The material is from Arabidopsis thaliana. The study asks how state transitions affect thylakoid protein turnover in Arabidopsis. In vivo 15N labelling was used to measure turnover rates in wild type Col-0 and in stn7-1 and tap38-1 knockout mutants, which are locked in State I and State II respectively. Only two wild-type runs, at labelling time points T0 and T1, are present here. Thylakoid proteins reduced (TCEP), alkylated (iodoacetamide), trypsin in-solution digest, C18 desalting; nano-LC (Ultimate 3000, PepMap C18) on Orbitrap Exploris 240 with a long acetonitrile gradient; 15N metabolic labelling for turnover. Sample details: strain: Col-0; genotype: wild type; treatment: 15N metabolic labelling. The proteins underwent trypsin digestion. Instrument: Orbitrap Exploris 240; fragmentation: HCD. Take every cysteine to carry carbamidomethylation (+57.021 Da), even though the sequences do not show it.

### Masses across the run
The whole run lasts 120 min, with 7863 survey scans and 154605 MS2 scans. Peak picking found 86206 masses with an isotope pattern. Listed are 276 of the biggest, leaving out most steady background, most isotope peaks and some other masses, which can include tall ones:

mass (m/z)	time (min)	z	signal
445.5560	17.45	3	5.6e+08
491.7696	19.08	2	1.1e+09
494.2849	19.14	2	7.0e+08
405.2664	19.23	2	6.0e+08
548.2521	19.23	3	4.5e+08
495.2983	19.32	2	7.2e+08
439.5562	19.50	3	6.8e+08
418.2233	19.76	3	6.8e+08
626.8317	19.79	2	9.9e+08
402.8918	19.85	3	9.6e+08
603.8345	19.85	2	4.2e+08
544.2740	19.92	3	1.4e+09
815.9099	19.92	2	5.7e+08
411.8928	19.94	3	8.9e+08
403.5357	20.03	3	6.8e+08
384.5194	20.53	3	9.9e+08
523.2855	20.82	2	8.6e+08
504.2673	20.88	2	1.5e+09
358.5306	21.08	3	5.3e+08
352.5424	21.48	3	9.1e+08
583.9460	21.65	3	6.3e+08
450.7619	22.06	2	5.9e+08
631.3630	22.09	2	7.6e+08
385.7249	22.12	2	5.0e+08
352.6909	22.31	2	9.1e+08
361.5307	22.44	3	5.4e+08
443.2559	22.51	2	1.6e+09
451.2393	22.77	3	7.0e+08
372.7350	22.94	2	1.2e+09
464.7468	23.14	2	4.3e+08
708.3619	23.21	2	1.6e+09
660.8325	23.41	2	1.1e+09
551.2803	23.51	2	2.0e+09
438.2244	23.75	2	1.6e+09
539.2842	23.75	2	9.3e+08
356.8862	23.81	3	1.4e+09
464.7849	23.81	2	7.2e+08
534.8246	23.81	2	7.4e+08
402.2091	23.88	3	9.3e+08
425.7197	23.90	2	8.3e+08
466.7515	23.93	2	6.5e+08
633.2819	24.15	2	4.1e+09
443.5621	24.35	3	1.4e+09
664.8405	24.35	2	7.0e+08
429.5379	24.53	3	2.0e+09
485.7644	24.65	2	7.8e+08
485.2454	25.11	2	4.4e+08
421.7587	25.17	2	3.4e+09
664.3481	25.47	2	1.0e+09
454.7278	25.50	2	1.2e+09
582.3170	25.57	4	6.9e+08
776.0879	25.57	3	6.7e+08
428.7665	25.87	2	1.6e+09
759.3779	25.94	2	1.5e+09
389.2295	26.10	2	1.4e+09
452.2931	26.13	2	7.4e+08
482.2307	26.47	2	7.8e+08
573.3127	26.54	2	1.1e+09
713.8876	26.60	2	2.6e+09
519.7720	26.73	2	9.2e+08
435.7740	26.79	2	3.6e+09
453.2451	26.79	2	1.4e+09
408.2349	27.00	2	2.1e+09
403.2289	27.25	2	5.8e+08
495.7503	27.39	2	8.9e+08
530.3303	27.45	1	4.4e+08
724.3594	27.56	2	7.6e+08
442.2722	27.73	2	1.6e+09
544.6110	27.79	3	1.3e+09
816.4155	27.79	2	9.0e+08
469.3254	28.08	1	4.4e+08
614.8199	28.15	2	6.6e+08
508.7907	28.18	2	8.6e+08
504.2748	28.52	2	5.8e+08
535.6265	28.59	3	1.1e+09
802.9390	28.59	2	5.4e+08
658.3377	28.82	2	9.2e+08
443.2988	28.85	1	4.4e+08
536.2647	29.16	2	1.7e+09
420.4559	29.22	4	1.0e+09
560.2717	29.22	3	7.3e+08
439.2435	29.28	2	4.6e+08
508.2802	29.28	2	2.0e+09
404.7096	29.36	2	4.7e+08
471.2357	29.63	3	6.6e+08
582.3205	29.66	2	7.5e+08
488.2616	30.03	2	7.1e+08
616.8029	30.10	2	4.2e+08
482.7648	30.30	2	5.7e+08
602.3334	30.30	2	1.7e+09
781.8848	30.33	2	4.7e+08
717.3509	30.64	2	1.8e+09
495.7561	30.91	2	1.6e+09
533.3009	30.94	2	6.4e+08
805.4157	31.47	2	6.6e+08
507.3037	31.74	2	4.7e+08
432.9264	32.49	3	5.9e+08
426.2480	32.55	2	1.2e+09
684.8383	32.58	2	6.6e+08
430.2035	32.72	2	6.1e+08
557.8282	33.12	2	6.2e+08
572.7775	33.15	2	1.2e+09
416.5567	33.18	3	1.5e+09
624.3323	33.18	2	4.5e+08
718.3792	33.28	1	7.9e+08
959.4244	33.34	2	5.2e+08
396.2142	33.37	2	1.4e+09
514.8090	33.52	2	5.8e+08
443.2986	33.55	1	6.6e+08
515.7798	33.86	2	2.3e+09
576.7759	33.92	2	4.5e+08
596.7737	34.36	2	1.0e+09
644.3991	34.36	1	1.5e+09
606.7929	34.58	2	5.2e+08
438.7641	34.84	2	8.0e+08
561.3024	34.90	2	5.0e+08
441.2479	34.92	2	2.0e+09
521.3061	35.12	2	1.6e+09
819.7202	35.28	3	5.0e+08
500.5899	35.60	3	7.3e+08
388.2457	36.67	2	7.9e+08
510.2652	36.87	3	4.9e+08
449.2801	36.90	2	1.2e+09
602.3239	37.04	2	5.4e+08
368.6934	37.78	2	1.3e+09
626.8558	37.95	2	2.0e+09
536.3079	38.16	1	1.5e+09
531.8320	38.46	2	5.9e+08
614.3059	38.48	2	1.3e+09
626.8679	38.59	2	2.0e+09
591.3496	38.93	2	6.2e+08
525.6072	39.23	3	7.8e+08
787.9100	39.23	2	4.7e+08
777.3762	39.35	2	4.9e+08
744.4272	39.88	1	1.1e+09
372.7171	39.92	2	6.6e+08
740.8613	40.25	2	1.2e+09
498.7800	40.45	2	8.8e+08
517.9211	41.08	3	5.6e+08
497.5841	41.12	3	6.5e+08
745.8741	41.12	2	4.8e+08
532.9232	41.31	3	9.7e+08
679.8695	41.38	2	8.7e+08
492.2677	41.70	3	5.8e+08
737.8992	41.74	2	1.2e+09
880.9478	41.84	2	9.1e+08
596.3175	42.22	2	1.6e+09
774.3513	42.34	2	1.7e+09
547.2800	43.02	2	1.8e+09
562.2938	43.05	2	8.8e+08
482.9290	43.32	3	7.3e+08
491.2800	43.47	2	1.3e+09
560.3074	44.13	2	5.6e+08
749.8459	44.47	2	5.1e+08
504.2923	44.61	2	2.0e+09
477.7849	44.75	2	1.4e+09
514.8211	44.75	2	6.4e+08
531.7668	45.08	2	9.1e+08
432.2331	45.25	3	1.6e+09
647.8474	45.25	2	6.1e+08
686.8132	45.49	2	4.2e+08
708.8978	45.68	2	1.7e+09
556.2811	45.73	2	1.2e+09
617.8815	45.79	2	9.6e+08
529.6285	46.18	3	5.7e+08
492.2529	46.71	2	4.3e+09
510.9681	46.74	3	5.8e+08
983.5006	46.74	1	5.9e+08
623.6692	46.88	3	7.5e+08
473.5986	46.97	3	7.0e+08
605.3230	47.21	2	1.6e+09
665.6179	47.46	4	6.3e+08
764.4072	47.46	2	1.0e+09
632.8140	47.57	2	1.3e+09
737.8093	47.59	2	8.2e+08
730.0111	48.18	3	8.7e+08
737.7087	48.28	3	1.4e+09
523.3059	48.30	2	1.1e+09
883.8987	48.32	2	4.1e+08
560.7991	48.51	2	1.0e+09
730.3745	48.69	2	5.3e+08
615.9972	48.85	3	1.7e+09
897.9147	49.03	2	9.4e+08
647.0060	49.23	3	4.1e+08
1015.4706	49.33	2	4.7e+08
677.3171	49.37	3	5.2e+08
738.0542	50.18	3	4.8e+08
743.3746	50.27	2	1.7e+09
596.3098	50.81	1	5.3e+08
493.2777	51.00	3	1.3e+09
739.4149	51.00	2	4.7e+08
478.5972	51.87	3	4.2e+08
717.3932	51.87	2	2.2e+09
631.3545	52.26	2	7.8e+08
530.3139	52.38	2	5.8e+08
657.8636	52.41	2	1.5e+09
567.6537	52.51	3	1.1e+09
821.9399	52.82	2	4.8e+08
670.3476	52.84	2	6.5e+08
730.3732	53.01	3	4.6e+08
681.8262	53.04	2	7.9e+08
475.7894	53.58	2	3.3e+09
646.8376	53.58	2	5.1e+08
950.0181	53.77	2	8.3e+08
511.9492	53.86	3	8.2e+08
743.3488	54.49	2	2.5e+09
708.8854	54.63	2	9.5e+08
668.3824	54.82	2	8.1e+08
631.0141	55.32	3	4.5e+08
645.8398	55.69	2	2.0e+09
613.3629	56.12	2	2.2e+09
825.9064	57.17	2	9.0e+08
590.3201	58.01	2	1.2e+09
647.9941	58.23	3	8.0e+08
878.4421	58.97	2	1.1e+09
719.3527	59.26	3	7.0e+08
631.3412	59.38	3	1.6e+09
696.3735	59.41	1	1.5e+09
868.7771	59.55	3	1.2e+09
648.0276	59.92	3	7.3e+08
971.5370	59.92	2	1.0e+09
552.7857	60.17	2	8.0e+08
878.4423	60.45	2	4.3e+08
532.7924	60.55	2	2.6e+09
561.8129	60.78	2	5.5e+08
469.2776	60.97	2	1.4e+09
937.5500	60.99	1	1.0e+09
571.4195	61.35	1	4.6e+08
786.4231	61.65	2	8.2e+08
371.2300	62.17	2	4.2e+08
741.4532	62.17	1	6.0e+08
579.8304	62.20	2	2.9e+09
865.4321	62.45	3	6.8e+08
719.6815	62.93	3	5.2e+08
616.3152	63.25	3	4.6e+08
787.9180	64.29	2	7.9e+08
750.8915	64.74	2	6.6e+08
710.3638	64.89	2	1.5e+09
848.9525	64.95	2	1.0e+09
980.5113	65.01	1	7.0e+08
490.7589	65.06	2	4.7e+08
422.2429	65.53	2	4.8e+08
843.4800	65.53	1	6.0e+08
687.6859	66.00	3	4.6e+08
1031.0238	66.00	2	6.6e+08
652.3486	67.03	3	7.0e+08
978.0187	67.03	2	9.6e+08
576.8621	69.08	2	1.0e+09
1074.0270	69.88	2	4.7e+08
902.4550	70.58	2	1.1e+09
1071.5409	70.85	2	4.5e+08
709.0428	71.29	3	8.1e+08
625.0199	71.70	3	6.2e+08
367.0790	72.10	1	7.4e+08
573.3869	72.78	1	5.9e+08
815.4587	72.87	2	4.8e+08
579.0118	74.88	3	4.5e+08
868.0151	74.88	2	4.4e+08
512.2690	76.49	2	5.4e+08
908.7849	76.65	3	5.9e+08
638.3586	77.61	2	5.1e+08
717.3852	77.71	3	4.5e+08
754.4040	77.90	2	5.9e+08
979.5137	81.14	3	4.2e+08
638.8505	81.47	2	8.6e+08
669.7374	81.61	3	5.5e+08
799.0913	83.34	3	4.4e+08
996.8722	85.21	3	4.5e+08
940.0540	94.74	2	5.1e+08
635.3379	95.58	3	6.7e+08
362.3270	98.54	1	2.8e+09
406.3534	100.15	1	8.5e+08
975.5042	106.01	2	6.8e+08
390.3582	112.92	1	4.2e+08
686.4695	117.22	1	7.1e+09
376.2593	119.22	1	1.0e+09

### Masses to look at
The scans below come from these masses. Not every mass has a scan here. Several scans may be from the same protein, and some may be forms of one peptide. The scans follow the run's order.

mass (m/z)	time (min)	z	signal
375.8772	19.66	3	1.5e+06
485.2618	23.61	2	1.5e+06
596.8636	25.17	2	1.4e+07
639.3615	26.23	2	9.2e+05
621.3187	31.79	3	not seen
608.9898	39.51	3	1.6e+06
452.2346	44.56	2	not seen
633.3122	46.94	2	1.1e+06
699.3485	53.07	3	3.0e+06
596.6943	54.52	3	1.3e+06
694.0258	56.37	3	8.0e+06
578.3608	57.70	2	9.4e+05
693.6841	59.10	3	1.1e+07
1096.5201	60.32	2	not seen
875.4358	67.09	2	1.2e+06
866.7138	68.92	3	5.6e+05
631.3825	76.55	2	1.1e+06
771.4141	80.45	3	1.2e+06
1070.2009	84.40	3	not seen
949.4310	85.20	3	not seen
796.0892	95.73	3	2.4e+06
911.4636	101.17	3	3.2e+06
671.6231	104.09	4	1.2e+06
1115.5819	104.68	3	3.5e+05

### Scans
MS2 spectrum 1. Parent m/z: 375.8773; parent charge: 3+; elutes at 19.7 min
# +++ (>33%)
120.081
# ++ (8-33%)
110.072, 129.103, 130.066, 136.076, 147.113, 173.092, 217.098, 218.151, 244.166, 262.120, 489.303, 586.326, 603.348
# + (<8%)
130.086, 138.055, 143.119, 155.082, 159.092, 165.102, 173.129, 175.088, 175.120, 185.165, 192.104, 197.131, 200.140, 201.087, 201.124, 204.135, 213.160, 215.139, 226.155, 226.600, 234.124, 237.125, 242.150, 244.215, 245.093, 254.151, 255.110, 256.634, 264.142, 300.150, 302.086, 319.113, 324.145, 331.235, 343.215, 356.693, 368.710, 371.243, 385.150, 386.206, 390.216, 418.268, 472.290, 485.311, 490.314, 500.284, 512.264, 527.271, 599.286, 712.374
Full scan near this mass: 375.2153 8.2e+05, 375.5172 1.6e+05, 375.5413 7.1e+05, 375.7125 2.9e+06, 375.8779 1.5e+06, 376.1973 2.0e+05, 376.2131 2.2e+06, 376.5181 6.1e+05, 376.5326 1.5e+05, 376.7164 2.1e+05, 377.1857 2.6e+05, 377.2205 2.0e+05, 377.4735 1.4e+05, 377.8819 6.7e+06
Call: RTLEVHWGK (prob. 90%)
Source protein: Superoxide dismutase [Fe] 3, chloroplastic (FSD3, Q9FMX0)
Interpreted peaks: H immonium = 110.072, y1-H2O = 129.103, y1-NH3 = 130.086, y1 = 147.113, W immonium = 159.092, y2 = 204.135, y4++ = 264.142, b6++ = 368.710, b3 = 371.243, y3 = 390.216, a4 = 472.290, b4 = 500.284, y4 = 527.271

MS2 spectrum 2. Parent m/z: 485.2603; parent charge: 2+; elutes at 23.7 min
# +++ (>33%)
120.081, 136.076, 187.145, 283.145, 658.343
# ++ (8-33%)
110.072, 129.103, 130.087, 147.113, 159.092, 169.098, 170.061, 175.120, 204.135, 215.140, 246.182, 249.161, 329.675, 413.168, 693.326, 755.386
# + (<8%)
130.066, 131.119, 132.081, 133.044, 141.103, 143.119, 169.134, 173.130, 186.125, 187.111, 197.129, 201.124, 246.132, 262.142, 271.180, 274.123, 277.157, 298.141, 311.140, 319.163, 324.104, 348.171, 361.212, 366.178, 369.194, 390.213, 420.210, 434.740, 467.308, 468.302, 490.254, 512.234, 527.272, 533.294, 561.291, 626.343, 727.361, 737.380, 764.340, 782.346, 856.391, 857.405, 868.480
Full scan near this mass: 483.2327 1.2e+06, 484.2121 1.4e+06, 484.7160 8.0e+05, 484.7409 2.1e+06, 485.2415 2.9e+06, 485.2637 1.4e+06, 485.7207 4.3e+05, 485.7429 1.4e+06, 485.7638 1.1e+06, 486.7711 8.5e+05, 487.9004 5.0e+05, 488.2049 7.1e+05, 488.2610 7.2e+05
Against scan 1, this peptide measures about 156.10 Da lighter. The peaks in common include scan 1's y1, y2, y3 and y4. Shifted by that mass: scan 1's b3 to 215.140 (b2 here).
Call: TLEVHWGK (prob. 99%)
Source protein: Superoxide dismutase [Fe] 3, chloroplastic (FSD3, Q9FMX0)
Interpreted peaks: H immonium = 110.072, y1-H2O = 129.103, y1-NH3 = 130.087, y1 = 147.113, W immonium = 159.092, y2-H2O = 186.125, y2-NH3 = 187.111, a2 = 187.145, b2-H2O = 197.129, y2 = 204.135, b2 = 215.140, int EVH = 366.178, y6-H2O++ = 369.194, y3 = 390.213, y7++ = 434.740, y4 = 527.272, y5 = 626.343, y6-H2O = 737.380, y6 = 755.386
Probable co-eluting peptide: FYPAEDVK, charge 2, m/z 484.74; its peaks: y2 = 246.182, b2 = 311.140, y3 = 361.212, y4 = 490.254, y5 = 561.291, y6 = 658.343

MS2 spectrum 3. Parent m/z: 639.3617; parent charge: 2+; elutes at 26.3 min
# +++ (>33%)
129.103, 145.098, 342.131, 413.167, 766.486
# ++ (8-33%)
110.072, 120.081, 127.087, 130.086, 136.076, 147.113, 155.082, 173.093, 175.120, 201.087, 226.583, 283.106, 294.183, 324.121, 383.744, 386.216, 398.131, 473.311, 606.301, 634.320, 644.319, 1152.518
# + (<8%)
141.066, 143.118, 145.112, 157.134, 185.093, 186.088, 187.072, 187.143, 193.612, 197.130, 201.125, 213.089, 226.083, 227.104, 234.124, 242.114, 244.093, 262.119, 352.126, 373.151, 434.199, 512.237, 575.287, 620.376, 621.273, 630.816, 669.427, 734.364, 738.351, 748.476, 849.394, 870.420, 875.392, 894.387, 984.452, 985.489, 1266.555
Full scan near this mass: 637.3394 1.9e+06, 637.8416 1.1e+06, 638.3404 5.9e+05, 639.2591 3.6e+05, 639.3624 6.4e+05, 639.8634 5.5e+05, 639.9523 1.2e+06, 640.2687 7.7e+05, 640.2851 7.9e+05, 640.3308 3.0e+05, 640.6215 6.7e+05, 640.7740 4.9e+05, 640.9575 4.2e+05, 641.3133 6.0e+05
Call: [Gln->pyro-Glu]-QTEAVPPVPTKK (prob. 99%)
Source protein: Probable elongation factor 1-gamma 2 (At1g57720, Q9FVT2)
Interpreted peaks: y1-H2O = 129.103, y1-NH3 = 130.086, y1 = 147.113, a2 = 185.093, b2 = 213.089, int VPP = 294.183, b3-H2O = 324.121, b3 = 342.131, y7++ = 383.744, b4 = 413.167, y4 = 473.311, b5 = 512.237, int PPVPTK = 620.376, y6 = 669.427, y7-H2O = 748.476, y7 = 766.486

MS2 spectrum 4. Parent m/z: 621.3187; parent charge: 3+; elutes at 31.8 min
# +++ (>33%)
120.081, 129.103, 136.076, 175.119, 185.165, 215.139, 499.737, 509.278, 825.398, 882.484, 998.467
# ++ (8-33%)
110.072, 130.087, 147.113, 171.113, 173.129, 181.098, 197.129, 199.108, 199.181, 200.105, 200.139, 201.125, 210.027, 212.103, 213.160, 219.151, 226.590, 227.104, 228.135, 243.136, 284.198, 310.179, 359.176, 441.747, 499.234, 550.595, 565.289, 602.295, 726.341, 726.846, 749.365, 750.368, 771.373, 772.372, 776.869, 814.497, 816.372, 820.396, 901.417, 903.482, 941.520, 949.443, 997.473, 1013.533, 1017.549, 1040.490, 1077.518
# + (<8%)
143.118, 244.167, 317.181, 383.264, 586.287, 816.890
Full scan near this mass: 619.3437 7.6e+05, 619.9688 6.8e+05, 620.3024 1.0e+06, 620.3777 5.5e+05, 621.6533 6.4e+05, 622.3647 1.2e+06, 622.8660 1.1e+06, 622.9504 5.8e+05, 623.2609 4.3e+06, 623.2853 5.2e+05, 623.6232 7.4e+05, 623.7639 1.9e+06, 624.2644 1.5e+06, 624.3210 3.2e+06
Call: VIPTTSGEKEAFTYYR (prob. 99%)
Source protein: Photosystem I assembly protein Ycf3 (ycf3, P61843)
Interpreted peaks: F immonium = 120.081, Y immonium = 136.076, y1 = 175.119, a2 = 185.165, b2 = 213.160, y4 = 602.295, y12++ = 726.341, y12++ isotope = 726.846, y5 = 749.365, y13++ = 776.869, y14-NH3++ = 816.890, y6 = 820.396, y14++ = 825.398, y7 = 949.443

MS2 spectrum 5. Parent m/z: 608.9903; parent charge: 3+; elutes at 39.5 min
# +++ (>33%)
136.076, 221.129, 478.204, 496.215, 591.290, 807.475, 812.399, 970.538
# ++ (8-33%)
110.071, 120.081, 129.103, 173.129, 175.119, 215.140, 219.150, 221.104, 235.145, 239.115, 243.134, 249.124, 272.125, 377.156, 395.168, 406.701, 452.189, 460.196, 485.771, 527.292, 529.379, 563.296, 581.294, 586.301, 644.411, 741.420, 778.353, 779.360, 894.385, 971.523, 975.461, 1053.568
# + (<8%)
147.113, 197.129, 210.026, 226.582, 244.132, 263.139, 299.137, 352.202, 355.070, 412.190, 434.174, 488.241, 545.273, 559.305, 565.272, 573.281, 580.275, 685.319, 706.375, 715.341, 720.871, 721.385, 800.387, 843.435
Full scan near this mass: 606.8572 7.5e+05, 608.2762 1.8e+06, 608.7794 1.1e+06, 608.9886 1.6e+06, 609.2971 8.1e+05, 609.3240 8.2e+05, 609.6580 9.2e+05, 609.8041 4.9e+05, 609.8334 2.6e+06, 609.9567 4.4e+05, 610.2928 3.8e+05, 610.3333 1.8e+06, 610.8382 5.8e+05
Call: DGVLGTASAPIHTISTER (prob. 90%)
Source protein: ATP-dependent zinc metalloprotease FTSH 4, mitochondrial (FTSH4, O80983)
Interpreted peaks: H immonium = 110.071, y1 = 175.119, a3 = 244.132, b3 = 272.125, y9++ = 527.292, y6 = 706.375, y14++ = 720.871, y7 = 843.435, y9 = 1053.568

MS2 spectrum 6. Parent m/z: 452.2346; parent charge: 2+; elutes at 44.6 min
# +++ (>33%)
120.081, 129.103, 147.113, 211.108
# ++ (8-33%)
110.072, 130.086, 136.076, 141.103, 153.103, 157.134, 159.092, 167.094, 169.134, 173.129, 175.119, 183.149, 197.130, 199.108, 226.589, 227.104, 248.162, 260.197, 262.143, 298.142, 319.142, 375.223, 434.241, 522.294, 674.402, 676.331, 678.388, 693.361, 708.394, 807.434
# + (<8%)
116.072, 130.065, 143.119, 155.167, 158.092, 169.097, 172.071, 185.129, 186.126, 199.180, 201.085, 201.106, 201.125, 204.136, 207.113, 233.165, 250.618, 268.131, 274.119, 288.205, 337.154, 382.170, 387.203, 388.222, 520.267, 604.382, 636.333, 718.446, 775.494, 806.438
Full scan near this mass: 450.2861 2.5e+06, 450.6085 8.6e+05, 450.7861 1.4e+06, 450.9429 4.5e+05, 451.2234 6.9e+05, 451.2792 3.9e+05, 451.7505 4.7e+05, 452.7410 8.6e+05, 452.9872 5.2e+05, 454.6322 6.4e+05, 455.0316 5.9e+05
Call: IN[Ammonia-loss]GNFIDK (prob. 75%)
Source protein: Photosystem I assembly protein Ycf3 (ycf3, P61843), if the peptide is right
Interpreted peaks: F immonium = 120.081, y1-H2O = 129.103, y1-NH3 = 130.086, y1 = 147.113, b2 = 211.108, y2 = 262.143, b3 = 268.131, int GNF = 319.142, y3 = 375.223, b4 = 382.170, y4 = 522.294, y5 = 636.333, y6-NH3 = 676.331, y6 = 693.361

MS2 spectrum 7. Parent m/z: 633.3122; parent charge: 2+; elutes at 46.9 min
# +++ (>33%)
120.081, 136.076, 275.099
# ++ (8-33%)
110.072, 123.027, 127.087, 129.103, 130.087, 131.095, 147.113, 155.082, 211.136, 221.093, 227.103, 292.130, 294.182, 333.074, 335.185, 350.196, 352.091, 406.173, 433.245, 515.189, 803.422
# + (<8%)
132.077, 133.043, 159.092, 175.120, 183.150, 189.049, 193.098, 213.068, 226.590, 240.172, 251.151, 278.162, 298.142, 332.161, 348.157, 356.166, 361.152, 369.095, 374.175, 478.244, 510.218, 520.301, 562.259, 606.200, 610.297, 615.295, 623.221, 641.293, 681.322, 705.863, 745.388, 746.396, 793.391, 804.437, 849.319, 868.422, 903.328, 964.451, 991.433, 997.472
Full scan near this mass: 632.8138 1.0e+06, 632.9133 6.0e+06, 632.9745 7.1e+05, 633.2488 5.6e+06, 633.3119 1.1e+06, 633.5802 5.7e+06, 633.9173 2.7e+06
Call: FGSGGGRGSDRGR (prob. 65%)
Source protein: Nucleolin 1 (NUCL1, Q9FVQ1), if the peptide is right
Interpreted peaks: F immonium = 120.081, y1 = 175.120, b3 = 292.130, b5 = 406.173, y7 = 803.422

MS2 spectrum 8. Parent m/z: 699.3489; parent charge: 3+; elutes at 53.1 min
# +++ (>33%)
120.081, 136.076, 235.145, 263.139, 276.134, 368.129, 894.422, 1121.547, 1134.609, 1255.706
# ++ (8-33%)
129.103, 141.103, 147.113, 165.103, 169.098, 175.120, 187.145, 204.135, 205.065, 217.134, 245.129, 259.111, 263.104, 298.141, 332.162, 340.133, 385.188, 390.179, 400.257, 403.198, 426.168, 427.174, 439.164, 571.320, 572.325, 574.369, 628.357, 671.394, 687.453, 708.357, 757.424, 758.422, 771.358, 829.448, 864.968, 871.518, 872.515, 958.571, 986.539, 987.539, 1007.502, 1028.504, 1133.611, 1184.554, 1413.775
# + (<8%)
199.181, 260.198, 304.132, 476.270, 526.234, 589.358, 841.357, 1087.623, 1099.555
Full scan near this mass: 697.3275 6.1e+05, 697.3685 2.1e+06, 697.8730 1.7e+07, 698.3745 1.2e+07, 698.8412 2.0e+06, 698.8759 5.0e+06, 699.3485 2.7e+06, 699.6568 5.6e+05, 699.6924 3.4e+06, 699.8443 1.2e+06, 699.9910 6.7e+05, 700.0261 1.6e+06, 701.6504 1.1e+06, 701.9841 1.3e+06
Call: M[Oxidation]GYAPFSAPAEEAAISALKR (prob. 90%)
Source protein: Probable elongation factor 1-gamma 2 (At1g57720, Q9FVT2)
Interpreted peaks: F immonium = 120.081, Y immonium = 136.076, y1 = 175.120, b2 = 205.065, int PAE = 298.141, b3-CH4SO = 304.132, int YAP = 332.162, a3 = 340.133, b3 = 368.129, int SALK = 400.257, int APFS = 403.198, b4 = 439.164, y11-NH3++ = 571.320, y5 = 574.369, y12++ = 628.357, y6 = 687.453, y16++ = 829.448, b8 = 841.357, y17++ = 864.968, y9 = 958.571, y10 = 1087.623, y12 = 1255.706, y14 = 1413.775

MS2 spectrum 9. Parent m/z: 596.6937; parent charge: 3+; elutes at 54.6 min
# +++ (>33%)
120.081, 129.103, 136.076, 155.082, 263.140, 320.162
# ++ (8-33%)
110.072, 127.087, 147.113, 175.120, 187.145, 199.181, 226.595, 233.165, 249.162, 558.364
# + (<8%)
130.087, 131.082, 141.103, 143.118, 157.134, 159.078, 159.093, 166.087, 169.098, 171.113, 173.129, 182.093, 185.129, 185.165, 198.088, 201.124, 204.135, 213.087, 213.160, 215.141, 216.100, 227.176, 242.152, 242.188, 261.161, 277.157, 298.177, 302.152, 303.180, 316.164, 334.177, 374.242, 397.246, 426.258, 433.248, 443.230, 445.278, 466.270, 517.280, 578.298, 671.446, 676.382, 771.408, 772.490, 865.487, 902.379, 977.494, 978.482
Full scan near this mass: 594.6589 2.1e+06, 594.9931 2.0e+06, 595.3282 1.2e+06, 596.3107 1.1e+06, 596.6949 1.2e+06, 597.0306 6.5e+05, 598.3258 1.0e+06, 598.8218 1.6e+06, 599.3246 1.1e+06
Call: LKPTVVTYNTLLAGLGK (prob. 90%)
Source protein: Pentatricopeptide repeat-containing protein At4g31850, chloroplastic (PGR3, Q9SZ52)
Interpreted peaks: y1-H2O = 129.103, y1-NH3 = 130.087, Y immonium = 136.076, y1 = 147.113, y2 = 204.135, b2 = 242.188, y4 = 374.242, y5 = 445.278, y6 = 558.364, y7 = 671.446, y8 = 772.490

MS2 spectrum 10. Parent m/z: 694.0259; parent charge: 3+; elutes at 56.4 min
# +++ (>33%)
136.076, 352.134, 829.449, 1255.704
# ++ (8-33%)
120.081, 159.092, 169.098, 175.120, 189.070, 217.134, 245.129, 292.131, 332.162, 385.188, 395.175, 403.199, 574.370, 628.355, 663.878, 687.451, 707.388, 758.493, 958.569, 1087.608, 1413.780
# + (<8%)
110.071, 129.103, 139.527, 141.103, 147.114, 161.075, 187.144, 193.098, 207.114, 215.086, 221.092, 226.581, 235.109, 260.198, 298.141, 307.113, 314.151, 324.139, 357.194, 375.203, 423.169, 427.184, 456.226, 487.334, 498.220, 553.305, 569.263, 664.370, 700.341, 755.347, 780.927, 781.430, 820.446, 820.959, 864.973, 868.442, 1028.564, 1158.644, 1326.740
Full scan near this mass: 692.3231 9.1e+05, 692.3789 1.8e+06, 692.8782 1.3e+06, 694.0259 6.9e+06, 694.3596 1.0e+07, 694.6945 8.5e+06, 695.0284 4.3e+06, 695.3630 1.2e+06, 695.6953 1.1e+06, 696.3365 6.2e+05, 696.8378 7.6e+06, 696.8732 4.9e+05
Relative to scan 8, the neutral mass is about 15.97 Da lighter. Recurring here: scan 8's y6, y9, y10, y12, y12++, y14, y16++ and y17++.
Call: MGYAPFSAPAEEAAISALKR (prob. 99%)
Source protein: Probable elongation factor 1-gamma 2 (At1g57720, Q9FVT2)
Interpreted peaks: F immonium = 120.081, Y immonium = 136.076, int AP-CO = 141.103, a2 = 161.075, int AP = 169.098, y1 = 175.120, b2 = 189.070, int GY-CO = 193.098, int YA-CO = 207.114, int PF-CO = 217.134, int GY = 221.092, int YA = 235.109, int PF = 245.129, int GYA = 292.131, int PAE = 298.141, a3 = 324.139, int YAP = 332.162, b3 = 352.134, a4 = 395.175, int APFS = 403.199, b4 = 423.169, int PAEE = 427.184, y4 = 487.334, int PAEEA = 498.220, y5 = 574.370, y12++ = 628.355, y13++ = 663.878, y6 = 687.451, y14++ = 707.388, y7 = 758.493, y15++ = 780.927, y15++ isotope = 781.430, y16-H2O++ = 820.446, y16++ = 829.449, y17++ = 864.973, y9 = 958.569, y10 = 1087.608, y11 = 1158.644, y12 = 1255.704, y13 = 1326.740, y14 = 1413.780

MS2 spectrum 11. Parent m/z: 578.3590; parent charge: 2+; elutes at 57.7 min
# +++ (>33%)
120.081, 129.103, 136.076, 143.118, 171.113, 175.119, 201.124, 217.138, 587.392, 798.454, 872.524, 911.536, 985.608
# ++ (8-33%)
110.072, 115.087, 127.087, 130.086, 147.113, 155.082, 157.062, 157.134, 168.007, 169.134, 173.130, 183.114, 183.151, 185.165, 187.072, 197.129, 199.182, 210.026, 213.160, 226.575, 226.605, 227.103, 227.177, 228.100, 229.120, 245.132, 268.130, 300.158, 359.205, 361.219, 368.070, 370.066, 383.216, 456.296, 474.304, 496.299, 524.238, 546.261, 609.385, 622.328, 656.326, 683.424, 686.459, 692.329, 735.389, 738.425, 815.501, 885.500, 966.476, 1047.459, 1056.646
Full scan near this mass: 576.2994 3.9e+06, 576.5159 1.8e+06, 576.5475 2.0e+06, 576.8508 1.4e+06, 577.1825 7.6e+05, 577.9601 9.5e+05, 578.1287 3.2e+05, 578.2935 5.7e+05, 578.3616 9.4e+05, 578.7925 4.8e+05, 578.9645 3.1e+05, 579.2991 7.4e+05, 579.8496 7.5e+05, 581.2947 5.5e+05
Call: VAIGQ[Deamidated]VLLSVR (prob. 99%)
Source protein: Large ribosomal subunit protein uL16x (RPL10C, Q93W22) (or a close relative)
Interpreted peaks: a2 = 143.118, b2 = 171.113, y1 = 175.119, int IGQ[Deamidated] = 300.158, y3 = 361.219, y4-H2O = 456.296, y4 = 474.304, y5 = 587.392, y6 = 686.459, y7 = 815.501, y8 = 872.524, y9 = 985.608, y10 = 1056.646

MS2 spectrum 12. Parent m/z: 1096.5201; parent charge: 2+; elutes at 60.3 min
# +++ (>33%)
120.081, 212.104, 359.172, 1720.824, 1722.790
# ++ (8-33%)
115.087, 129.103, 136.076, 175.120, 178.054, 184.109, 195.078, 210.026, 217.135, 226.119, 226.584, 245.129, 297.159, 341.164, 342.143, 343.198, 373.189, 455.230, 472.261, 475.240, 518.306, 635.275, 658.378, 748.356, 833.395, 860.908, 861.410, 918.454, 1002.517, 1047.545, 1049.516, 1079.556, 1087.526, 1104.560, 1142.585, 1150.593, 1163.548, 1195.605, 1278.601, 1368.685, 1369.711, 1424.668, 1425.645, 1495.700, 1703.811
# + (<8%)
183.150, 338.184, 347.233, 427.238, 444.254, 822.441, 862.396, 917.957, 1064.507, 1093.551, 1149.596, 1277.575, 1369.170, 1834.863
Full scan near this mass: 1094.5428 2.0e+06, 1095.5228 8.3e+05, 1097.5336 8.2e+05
Call: NPFLPQAFNNMAVICHYR (prob. 90%)
Source protein: Photosystem I assembly protein Ycf3 (ycf3, P61843)
Interpreted peaks: F immonium = 120.081, Y immonium = 136.076, y1 = 175.120, a2 = 184.109, b2-NH3 = 195.078, b2 = 212.104, int PF-CO = 217.135, int PQ = 226.119, int PF = 245.129, int PQA = 297.159, y2 = 338.184, b3-H2O = 341.164, b3-NH3 = 342.143, b3 = 359.172, int VIC = 373.189, b4-NH3 = 455.230, b4 = 472.261, y3 = 475.240, y4 = 635.275, y5 = 748.356, y14++ = 860.908, y14++ isotope = 861.410, y7 = 918.454, y8 = 1049.516, p-H2O++ = 1087.526, y9 = 1163.548, y10 = 1277.575, y11 = 1424.668, y12 = 1495.700, y14-NH3 = 1703.811, y14 = 1720.824

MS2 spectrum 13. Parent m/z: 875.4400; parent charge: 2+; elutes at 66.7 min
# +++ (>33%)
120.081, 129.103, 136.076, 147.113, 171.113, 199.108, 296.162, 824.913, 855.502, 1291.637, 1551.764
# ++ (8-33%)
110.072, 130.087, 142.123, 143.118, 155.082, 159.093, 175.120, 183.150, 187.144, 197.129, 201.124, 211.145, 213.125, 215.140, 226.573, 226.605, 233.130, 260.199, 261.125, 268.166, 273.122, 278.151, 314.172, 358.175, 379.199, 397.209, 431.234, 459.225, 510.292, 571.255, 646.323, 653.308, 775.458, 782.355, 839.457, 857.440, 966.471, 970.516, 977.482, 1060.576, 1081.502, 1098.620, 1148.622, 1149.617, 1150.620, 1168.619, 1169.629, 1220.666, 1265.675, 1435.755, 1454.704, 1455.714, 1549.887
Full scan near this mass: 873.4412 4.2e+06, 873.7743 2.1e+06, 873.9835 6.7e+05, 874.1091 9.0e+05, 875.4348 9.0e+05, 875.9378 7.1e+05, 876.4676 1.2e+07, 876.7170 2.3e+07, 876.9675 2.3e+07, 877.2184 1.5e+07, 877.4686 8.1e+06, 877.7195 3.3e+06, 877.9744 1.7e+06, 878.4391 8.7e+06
Call: TPPYPLDALEPYMSR (prob. 90%)
Source protein: Superoxide dismutase [Fe] 3, chloroplastic (FSD3, Q9FMX0)
Interpreted peaks: Y immonium = 136.076, a2 = 171.113, y1 = 175.120, b2 = 199.108, a3 = 268.166, b3-H2O = 278.151, b3 = 296.162, int ALE = 314.172, int PPY = 358.175, int PLDA = 397.209, a4 = 431.234, b4 = 459.225, int PLDAL = 510.292, y11++ = 646.323, y5 = 653.308, y6 = 782.355, y14++ = 824.913, y8 = 966.471, y9 = 1081.502, y11 = 1291.637, y12 = 1454.704, y12 isotope = 1455.714, y13 = 1551.764

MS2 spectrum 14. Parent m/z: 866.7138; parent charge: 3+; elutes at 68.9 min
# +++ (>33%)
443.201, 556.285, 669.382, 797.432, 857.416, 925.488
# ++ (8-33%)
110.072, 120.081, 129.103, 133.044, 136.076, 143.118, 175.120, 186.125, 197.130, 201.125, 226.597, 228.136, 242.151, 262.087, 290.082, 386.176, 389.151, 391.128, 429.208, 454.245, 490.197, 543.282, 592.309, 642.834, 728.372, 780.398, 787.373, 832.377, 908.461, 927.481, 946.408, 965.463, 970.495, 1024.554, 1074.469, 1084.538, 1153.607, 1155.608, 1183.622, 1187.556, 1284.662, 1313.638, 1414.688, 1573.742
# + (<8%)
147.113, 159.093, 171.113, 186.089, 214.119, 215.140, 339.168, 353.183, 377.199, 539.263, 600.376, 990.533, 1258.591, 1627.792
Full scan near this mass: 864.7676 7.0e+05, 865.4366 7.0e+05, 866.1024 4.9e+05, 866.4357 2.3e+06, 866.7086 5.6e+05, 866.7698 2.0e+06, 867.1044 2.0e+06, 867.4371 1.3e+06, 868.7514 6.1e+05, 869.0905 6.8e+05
Call: DGMSAQSEGNYAEALQNYYEAMR (prob. 90%)
Source protein: Photosystem I assembly protein Ycf3 (ycf3, P61843)
Interpreted peaks: Y immonium = 136.076, y1 = 175.120, y3 = 377.199, b4 = 391.128, y6 = 832.377, y7 = 946.408, y8 = 1074.469, y9 = 1187.556, y10 = 1258.591

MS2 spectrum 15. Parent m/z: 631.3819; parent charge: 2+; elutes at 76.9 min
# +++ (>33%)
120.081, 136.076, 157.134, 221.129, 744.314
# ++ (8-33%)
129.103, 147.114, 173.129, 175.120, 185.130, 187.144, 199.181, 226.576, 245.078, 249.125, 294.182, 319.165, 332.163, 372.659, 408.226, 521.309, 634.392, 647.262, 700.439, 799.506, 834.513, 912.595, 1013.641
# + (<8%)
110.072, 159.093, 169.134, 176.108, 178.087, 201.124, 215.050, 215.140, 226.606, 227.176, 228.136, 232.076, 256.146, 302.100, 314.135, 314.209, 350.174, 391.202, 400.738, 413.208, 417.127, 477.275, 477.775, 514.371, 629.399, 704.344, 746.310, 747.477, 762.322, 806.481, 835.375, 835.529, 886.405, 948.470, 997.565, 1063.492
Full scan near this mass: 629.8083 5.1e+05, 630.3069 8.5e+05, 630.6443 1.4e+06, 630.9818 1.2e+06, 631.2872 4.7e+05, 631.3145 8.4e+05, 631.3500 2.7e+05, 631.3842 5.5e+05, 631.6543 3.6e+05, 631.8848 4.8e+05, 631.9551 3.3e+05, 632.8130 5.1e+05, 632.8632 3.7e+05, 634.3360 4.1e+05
Call: TFTIVADILLR (prob. 99%)
Source protein: Photosystem I assembly protein Ycf3 (ycf3, P61843)
Interpreted peaks: F immonium = 120.081, y1 = 175.120, a2 = 221.129, b2 = 249.125, int TIV = 314.209, b3-H2O = 332.163, b3 = 350.174, y4 = 514.371, y5 = 629.399, y6 = 700.439, y7 = 799.506, y8 = 912.595, y9 = 1013.641

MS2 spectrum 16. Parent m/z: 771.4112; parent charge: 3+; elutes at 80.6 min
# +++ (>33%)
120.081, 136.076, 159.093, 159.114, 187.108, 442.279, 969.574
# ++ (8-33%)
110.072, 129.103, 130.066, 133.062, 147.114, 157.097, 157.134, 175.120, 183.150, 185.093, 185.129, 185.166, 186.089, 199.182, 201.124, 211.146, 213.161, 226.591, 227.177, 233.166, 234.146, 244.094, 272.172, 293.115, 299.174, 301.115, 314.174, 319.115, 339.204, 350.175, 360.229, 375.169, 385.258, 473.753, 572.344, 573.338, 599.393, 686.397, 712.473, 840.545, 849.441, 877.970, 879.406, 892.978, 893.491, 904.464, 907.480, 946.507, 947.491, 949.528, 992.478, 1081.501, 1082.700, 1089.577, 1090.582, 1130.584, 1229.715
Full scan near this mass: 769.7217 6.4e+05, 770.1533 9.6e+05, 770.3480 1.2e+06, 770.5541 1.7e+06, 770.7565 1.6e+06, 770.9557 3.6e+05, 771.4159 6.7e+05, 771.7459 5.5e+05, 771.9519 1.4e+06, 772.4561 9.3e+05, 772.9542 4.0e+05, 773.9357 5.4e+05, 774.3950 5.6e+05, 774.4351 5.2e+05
Call: DQGILPNLHTYNTLICGLLR as its M+1 isotope (prob. 50%)
Source protein: Pentatricopeptide repeat-containing protein At4g31850, chloroplastic (PGR3, Q9SZ52), if the peptide is right
Interpreted peaks: H immonium = 110.072, Y immonium = 136.076, y1 = 175.120, b2 = 244.094, b3 = 301.115, y15++ = 892.978, y16++ = 949.528, b10 = 1089.577, b10 isotope = 1090.582

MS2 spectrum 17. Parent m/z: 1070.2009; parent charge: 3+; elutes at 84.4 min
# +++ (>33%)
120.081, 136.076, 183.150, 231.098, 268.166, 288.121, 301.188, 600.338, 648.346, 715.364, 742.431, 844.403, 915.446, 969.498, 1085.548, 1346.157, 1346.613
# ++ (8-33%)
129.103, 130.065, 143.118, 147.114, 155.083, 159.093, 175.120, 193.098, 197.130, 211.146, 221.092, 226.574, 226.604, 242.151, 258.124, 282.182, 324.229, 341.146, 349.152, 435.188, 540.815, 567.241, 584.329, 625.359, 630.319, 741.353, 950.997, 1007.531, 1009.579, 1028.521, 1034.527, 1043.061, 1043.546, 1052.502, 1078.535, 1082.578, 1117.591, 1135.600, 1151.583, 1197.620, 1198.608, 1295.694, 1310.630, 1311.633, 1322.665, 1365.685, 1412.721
Call: GYQISQFDIPIASGGYVDVDIPLEFGGGHR as its M+1 isotope (prob. 90%)
Source protein: Glutamyl-tRNA(Gln) amidotransferase subunit B, chloroplastic/mitochondrial (GATB, Q9FV81)
Interpreted peaks: F immonium = 120.081, Y immonium = 136.076, y1 = 175.120, a2 = 193.098, b2 = 221.092, b3 = 349.152, y6 = 630.319, y7-H2O = 741.353, y9 = 969.498, b9 = 1052.502, y21++ = 1078.535, y10 = 1082.578, y11 = 1197.620

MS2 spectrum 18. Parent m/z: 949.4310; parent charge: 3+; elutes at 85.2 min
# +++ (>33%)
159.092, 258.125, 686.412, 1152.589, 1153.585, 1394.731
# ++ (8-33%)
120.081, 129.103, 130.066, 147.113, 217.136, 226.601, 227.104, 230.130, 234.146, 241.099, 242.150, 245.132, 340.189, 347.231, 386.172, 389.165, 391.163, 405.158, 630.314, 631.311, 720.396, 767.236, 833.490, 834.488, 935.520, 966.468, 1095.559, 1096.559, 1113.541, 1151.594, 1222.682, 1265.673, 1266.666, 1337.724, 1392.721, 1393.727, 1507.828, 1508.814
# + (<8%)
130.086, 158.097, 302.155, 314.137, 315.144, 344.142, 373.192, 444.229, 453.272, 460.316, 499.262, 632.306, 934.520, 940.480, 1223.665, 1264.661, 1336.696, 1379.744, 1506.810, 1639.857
Call: GEQAIQQGDSEMAEAWFAQAAEYWK as its M+2 isotope (prob. 55%)
Source protein: Photosystem I assembly protein Ycf3 (ycf3, P61843), if the peptide is right
Interpreted peaks: F immonium = 120.081, y1-H2O = 129.103, y1-NH3 = 130.086, y1 = 147.113, W immonium = 159.092, b4 = 386.172, y8 = 966.468, y9 = 1113.541

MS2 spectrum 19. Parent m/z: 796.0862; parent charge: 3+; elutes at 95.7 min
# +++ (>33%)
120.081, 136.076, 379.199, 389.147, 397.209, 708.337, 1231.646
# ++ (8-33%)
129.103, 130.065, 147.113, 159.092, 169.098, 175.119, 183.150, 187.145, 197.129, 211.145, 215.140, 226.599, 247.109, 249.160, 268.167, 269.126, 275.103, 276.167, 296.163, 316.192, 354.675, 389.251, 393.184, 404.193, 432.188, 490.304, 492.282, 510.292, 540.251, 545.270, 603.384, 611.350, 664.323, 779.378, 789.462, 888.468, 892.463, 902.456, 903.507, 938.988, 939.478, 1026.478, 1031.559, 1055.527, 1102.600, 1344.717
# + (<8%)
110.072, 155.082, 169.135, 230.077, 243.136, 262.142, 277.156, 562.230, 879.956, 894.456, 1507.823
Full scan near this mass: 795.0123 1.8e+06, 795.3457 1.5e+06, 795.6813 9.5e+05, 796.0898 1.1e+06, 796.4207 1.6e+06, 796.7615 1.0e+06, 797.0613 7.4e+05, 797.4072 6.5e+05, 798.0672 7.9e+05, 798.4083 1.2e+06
Call: [Gln->pyro-Glu]-QAITLTPGNYIEAQNWLTITR (prob. 99%)
Source protein: Photosystem I assembly protein Ycf3 (ycf3, P61843)
Interpreted peaks: Y immonium = 136.076, a2 = 155.082, W immonium = 159.092, y1 = 175.119, int IT-CO = 187.145, int IT-H2O = 197.129, int IT = 215.140, int IE = 243.136, int YI-CO = 249.160, a3 = 268.167, int PGN = 269.126, y2 = 276.167, int YI = 277.156, b3 = 296.163, b4-H2O = 379.199, y3 = 389.251, b4 = 397.209, int PGNY = 432.188, y4 = 490.304, b5-H2O = 492.282, b5 = 510.292, int PGNYI = 545.270, y5 = 603.384, b6 = 611.350, y6 = 789.462, y15-NH3++ = 879.956, y15++ = 888.468, y7 = 903.507, y16++ = 938.988, y8 = 1031.559, y9 = 1102.600, y10 = 1231.646, y11 = 1344.717

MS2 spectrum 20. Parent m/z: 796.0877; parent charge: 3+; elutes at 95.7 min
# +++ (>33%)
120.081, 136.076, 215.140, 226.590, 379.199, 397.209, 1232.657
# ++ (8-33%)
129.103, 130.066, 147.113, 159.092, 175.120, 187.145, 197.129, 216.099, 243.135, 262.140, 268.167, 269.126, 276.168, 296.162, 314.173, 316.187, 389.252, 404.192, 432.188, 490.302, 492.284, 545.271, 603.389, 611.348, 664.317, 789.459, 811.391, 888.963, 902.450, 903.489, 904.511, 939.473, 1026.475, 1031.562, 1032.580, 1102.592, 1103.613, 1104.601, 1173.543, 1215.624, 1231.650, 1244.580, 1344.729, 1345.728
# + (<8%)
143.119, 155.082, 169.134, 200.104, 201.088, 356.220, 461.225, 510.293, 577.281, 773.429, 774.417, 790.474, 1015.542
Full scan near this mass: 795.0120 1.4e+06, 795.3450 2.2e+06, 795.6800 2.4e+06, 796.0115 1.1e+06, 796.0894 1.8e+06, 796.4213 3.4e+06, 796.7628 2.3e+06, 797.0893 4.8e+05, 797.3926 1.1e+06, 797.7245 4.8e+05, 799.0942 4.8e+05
Same precursor as scan 19 and at about the same time. The peaks in common include scan 19's y3, y4, y5, y6, y8, y9, y10 and y11.
Call: [Gln->pyro-Glu]-QAITLTPGNYIEAQNWLTITR (prob. 99%)
Source protein: Photosystem I assembly protein Ycf3 (ycf3, P61843)
Interpreted peaks: Y immonium = 136.076, a2 = 155.082, W immonium = 159.092, y1 = 175.120, a3 = 268.167, int PGN = 269.126, y2 = 276.168, b3 = 296.162, int IEA = 314.173, int TLT = 316.187, b4-H2O = 379.199, y3 = 389.252, b4 = 397.209, int PGNY = 432.188, y4 = 490.302, b5-H2O = 492.284, b5 = 510.293, int PGNYI = 545.271, y5 = 603.389, b6 = 611.348, y6 = 789.459, y8 = 1031.562, y9 = 1102.592, y10 = 1231.650, y10 isotope = 1232.657, y11 = 1344.729
Probable co-eluting peptide: LELAQFAELEAFSQFSSDLDK, charge 3, m/z 796.73; its peaks: y1 = 147.113, b2 = 243.135, y2 = 262.140, b3 = 356.220, y5 = 577.281, y6 = 664.317, y7 = 811.391, y9 = 1026.475, y10 = 1173.543, b11 = 1215.624, y11 = 1244.580

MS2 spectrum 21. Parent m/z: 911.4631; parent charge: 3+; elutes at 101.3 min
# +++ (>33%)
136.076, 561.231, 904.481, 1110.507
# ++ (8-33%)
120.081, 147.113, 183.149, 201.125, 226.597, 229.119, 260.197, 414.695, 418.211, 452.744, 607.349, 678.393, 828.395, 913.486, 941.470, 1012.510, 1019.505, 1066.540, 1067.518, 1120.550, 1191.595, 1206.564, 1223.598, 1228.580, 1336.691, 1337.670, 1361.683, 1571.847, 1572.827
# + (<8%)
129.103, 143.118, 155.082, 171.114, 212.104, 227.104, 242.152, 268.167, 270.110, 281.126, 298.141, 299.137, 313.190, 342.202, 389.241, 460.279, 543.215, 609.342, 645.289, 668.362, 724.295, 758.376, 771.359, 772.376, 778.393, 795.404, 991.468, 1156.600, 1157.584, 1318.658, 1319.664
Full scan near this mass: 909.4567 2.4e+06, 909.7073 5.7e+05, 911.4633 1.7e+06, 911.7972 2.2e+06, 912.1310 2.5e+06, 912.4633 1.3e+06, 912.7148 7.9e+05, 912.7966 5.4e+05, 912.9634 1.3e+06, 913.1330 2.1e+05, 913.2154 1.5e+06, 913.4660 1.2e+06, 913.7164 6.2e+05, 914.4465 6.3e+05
Call: none found

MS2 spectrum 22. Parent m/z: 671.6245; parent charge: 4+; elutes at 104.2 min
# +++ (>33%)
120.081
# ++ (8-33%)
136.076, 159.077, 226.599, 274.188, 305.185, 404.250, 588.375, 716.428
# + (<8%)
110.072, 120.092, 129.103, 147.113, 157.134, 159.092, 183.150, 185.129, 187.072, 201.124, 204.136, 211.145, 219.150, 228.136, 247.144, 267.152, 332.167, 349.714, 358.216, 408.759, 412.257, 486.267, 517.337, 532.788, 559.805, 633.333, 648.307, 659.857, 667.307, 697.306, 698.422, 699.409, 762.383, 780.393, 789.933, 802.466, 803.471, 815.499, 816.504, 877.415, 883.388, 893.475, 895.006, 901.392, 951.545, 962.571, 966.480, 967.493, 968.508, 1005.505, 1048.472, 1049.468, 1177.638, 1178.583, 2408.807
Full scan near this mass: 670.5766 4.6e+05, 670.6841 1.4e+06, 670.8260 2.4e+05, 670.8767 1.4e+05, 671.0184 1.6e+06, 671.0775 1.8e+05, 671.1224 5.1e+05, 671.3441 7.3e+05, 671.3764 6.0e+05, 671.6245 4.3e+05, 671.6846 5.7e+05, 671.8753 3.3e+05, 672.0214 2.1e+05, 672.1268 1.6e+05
Call: DATIEHLLPIFLSLLKDEFPDVR as its M+2 isotope (prob. 99%)
Source protein: Serine/threonine-protein phosphatase 2A 65 kDa regulatory subunit A gamma isoform (PP2AA3, Q38951) (or a close relative)
Interpreted peaks: H immonium = 110.072, F immonium = 120.081, a2 = 159.077, int LP-CO = 183.150, b2 = 187.072, int LS = 201.124, int LP = 211.145, y2 = 274.188, int PIF = 358.216, y4 = 486.267, y9++ = 559.805, y5 = 633.333, y11++ = 659.857, b6 = 667.307, y6 = 762.383, b7 = 780.393, y13++ = 789.933, y7 = 877.415, b8 = 893.475, y15++ = 895.006, y16++ = 951.545, y8 = 1005.505

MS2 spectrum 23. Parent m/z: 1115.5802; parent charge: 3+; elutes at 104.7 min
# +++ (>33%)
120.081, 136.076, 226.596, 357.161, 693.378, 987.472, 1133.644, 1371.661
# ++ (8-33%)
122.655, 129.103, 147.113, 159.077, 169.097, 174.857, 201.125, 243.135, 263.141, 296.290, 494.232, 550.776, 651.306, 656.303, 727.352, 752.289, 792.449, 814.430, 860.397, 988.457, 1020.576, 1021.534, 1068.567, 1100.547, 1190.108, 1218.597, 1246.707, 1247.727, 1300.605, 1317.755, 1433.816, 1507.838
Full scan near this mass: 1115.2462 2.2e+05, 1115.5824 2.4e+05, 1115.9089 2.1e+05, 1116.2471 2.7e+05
Call: HVTFSTADGALEAAPAMGIADAILDLVSSGTTLK as its M+1 isotope (prob. 90%)
Source protein: ATP phosphoribosyltransferase 2, chloroplastic (HISN1B, Q8GSJ1)
Interpreted peaks: F immonium = 120.081, y1-H2O = 129.103, y1 = 147.113, int GT = 159.077, int AP = 169.097, int VT = 201.125, int LE = 243.135, int PAMG = 357.161, b10++ = 494.232, b11++ = 550.776, y7 = 693.378, y8 = 792.449, b10 = 987.472, y10 = 1020.576, b11 = 1100.547, y11 = 1133.644, y12 = 1246.707, b13 = 1300.605, y13 = 1317.755, b14 = 1371.661

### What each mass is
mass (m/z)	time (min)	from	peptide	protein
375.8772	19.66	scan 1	RTLEVHWGK	FSD3
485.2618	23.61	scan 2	TLEVHWGK	FSD3
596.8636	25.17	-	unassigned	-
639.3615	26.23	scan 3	[Gln->pyro-Glu]-QTEAVPPVPTKK	At1g57720
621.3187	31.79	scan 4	VIPTTSGEKEAFTYYR	ycf3
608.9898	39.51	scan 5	DGVLGTASAPIHTISTER	FTSH4
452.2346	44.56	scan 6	IN[Ammonia-loss]GNFIDK (uncertain)	ycf3, if the peptide is right
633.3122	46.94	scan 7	FGSGGGRGSDRGR (uncertain)	NUCL1, if the peptide is right
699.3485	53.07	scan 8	M[Oxidation]GYAPFSAPAEEAAISALKR	At1g57720
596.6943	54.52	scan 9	LKPTVVTYNTLLAGLGK	PGR3
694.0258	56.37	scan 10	MGYAPFSAPAEEAAISALKR	At1g57720
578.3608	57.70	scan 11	VAIGQ[Deamidated]VLLSVR	RPL10C (or a close relative)
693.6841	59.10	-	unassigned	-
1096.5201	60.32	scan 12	NPFLPQAFNNMAVICHYR	ycf3
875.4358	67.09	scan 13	TPPYPLDALEPYMSR	FSD3
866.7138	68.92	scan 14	DGMSAQSEGNYAEALQNYYEAMR	ycf3
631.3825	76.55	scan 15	TFTIVADILLR	ycf3
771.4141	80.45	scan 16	DQGILPNLHTYNTLICGLLR as its M+1 isotope (only a guess)	PGR3, if the peptide is right
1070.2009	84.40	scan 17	GYQISQFDIPIASGGYVDVDIPLEFGGGHR as its M+1 isotope	GATB
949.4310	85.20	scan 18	GEQAIQQGDSEMAEAWFAQAAEYWK as its M+2 isotope (uncertain)	ycf3, if the peptide is right
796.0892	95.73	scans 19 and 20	[Gln->pyro-Glu]-QAITLTPGNYIEAQNWLTITR	ycf3
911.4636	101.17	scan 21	unassigned	-
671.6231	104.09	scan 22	DATIEHLLPIFLSLLKDEFPDVR as its M+2 isotope	PP2AA3 (or a close relative)
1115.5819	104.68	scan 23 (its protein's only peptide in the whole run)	HVTFSTADGALEAAPAMGIADAILDLVSSGTTLK as its M+1 isotope	HISN1B (rests on one peptide)

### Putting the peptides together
- Scans 1, 2 and 13: 3 peptides of Superoxide dismutase [Fe] 3, chloroplastic (FSD3, Q9FMX0). These scans cover residues 54-77 of its 263 residues.
- Scans 3, 8 and 10: 2 peptides of Probable elongation factor 1-gamma 2 (At1g57720, Q9FVT2). These scans cover residues 117-136 and 208-219 of its 413 residues.
- Scans 4, 12, 14, 15, 19 and 20: 5 peptides of Photosystem I assembly protein Ycf3 (ycf3, P61843). These scans cover residues 14-63, 102-119 and 145-165 of its 168 residues. Scans 6 and 18 may belong here too.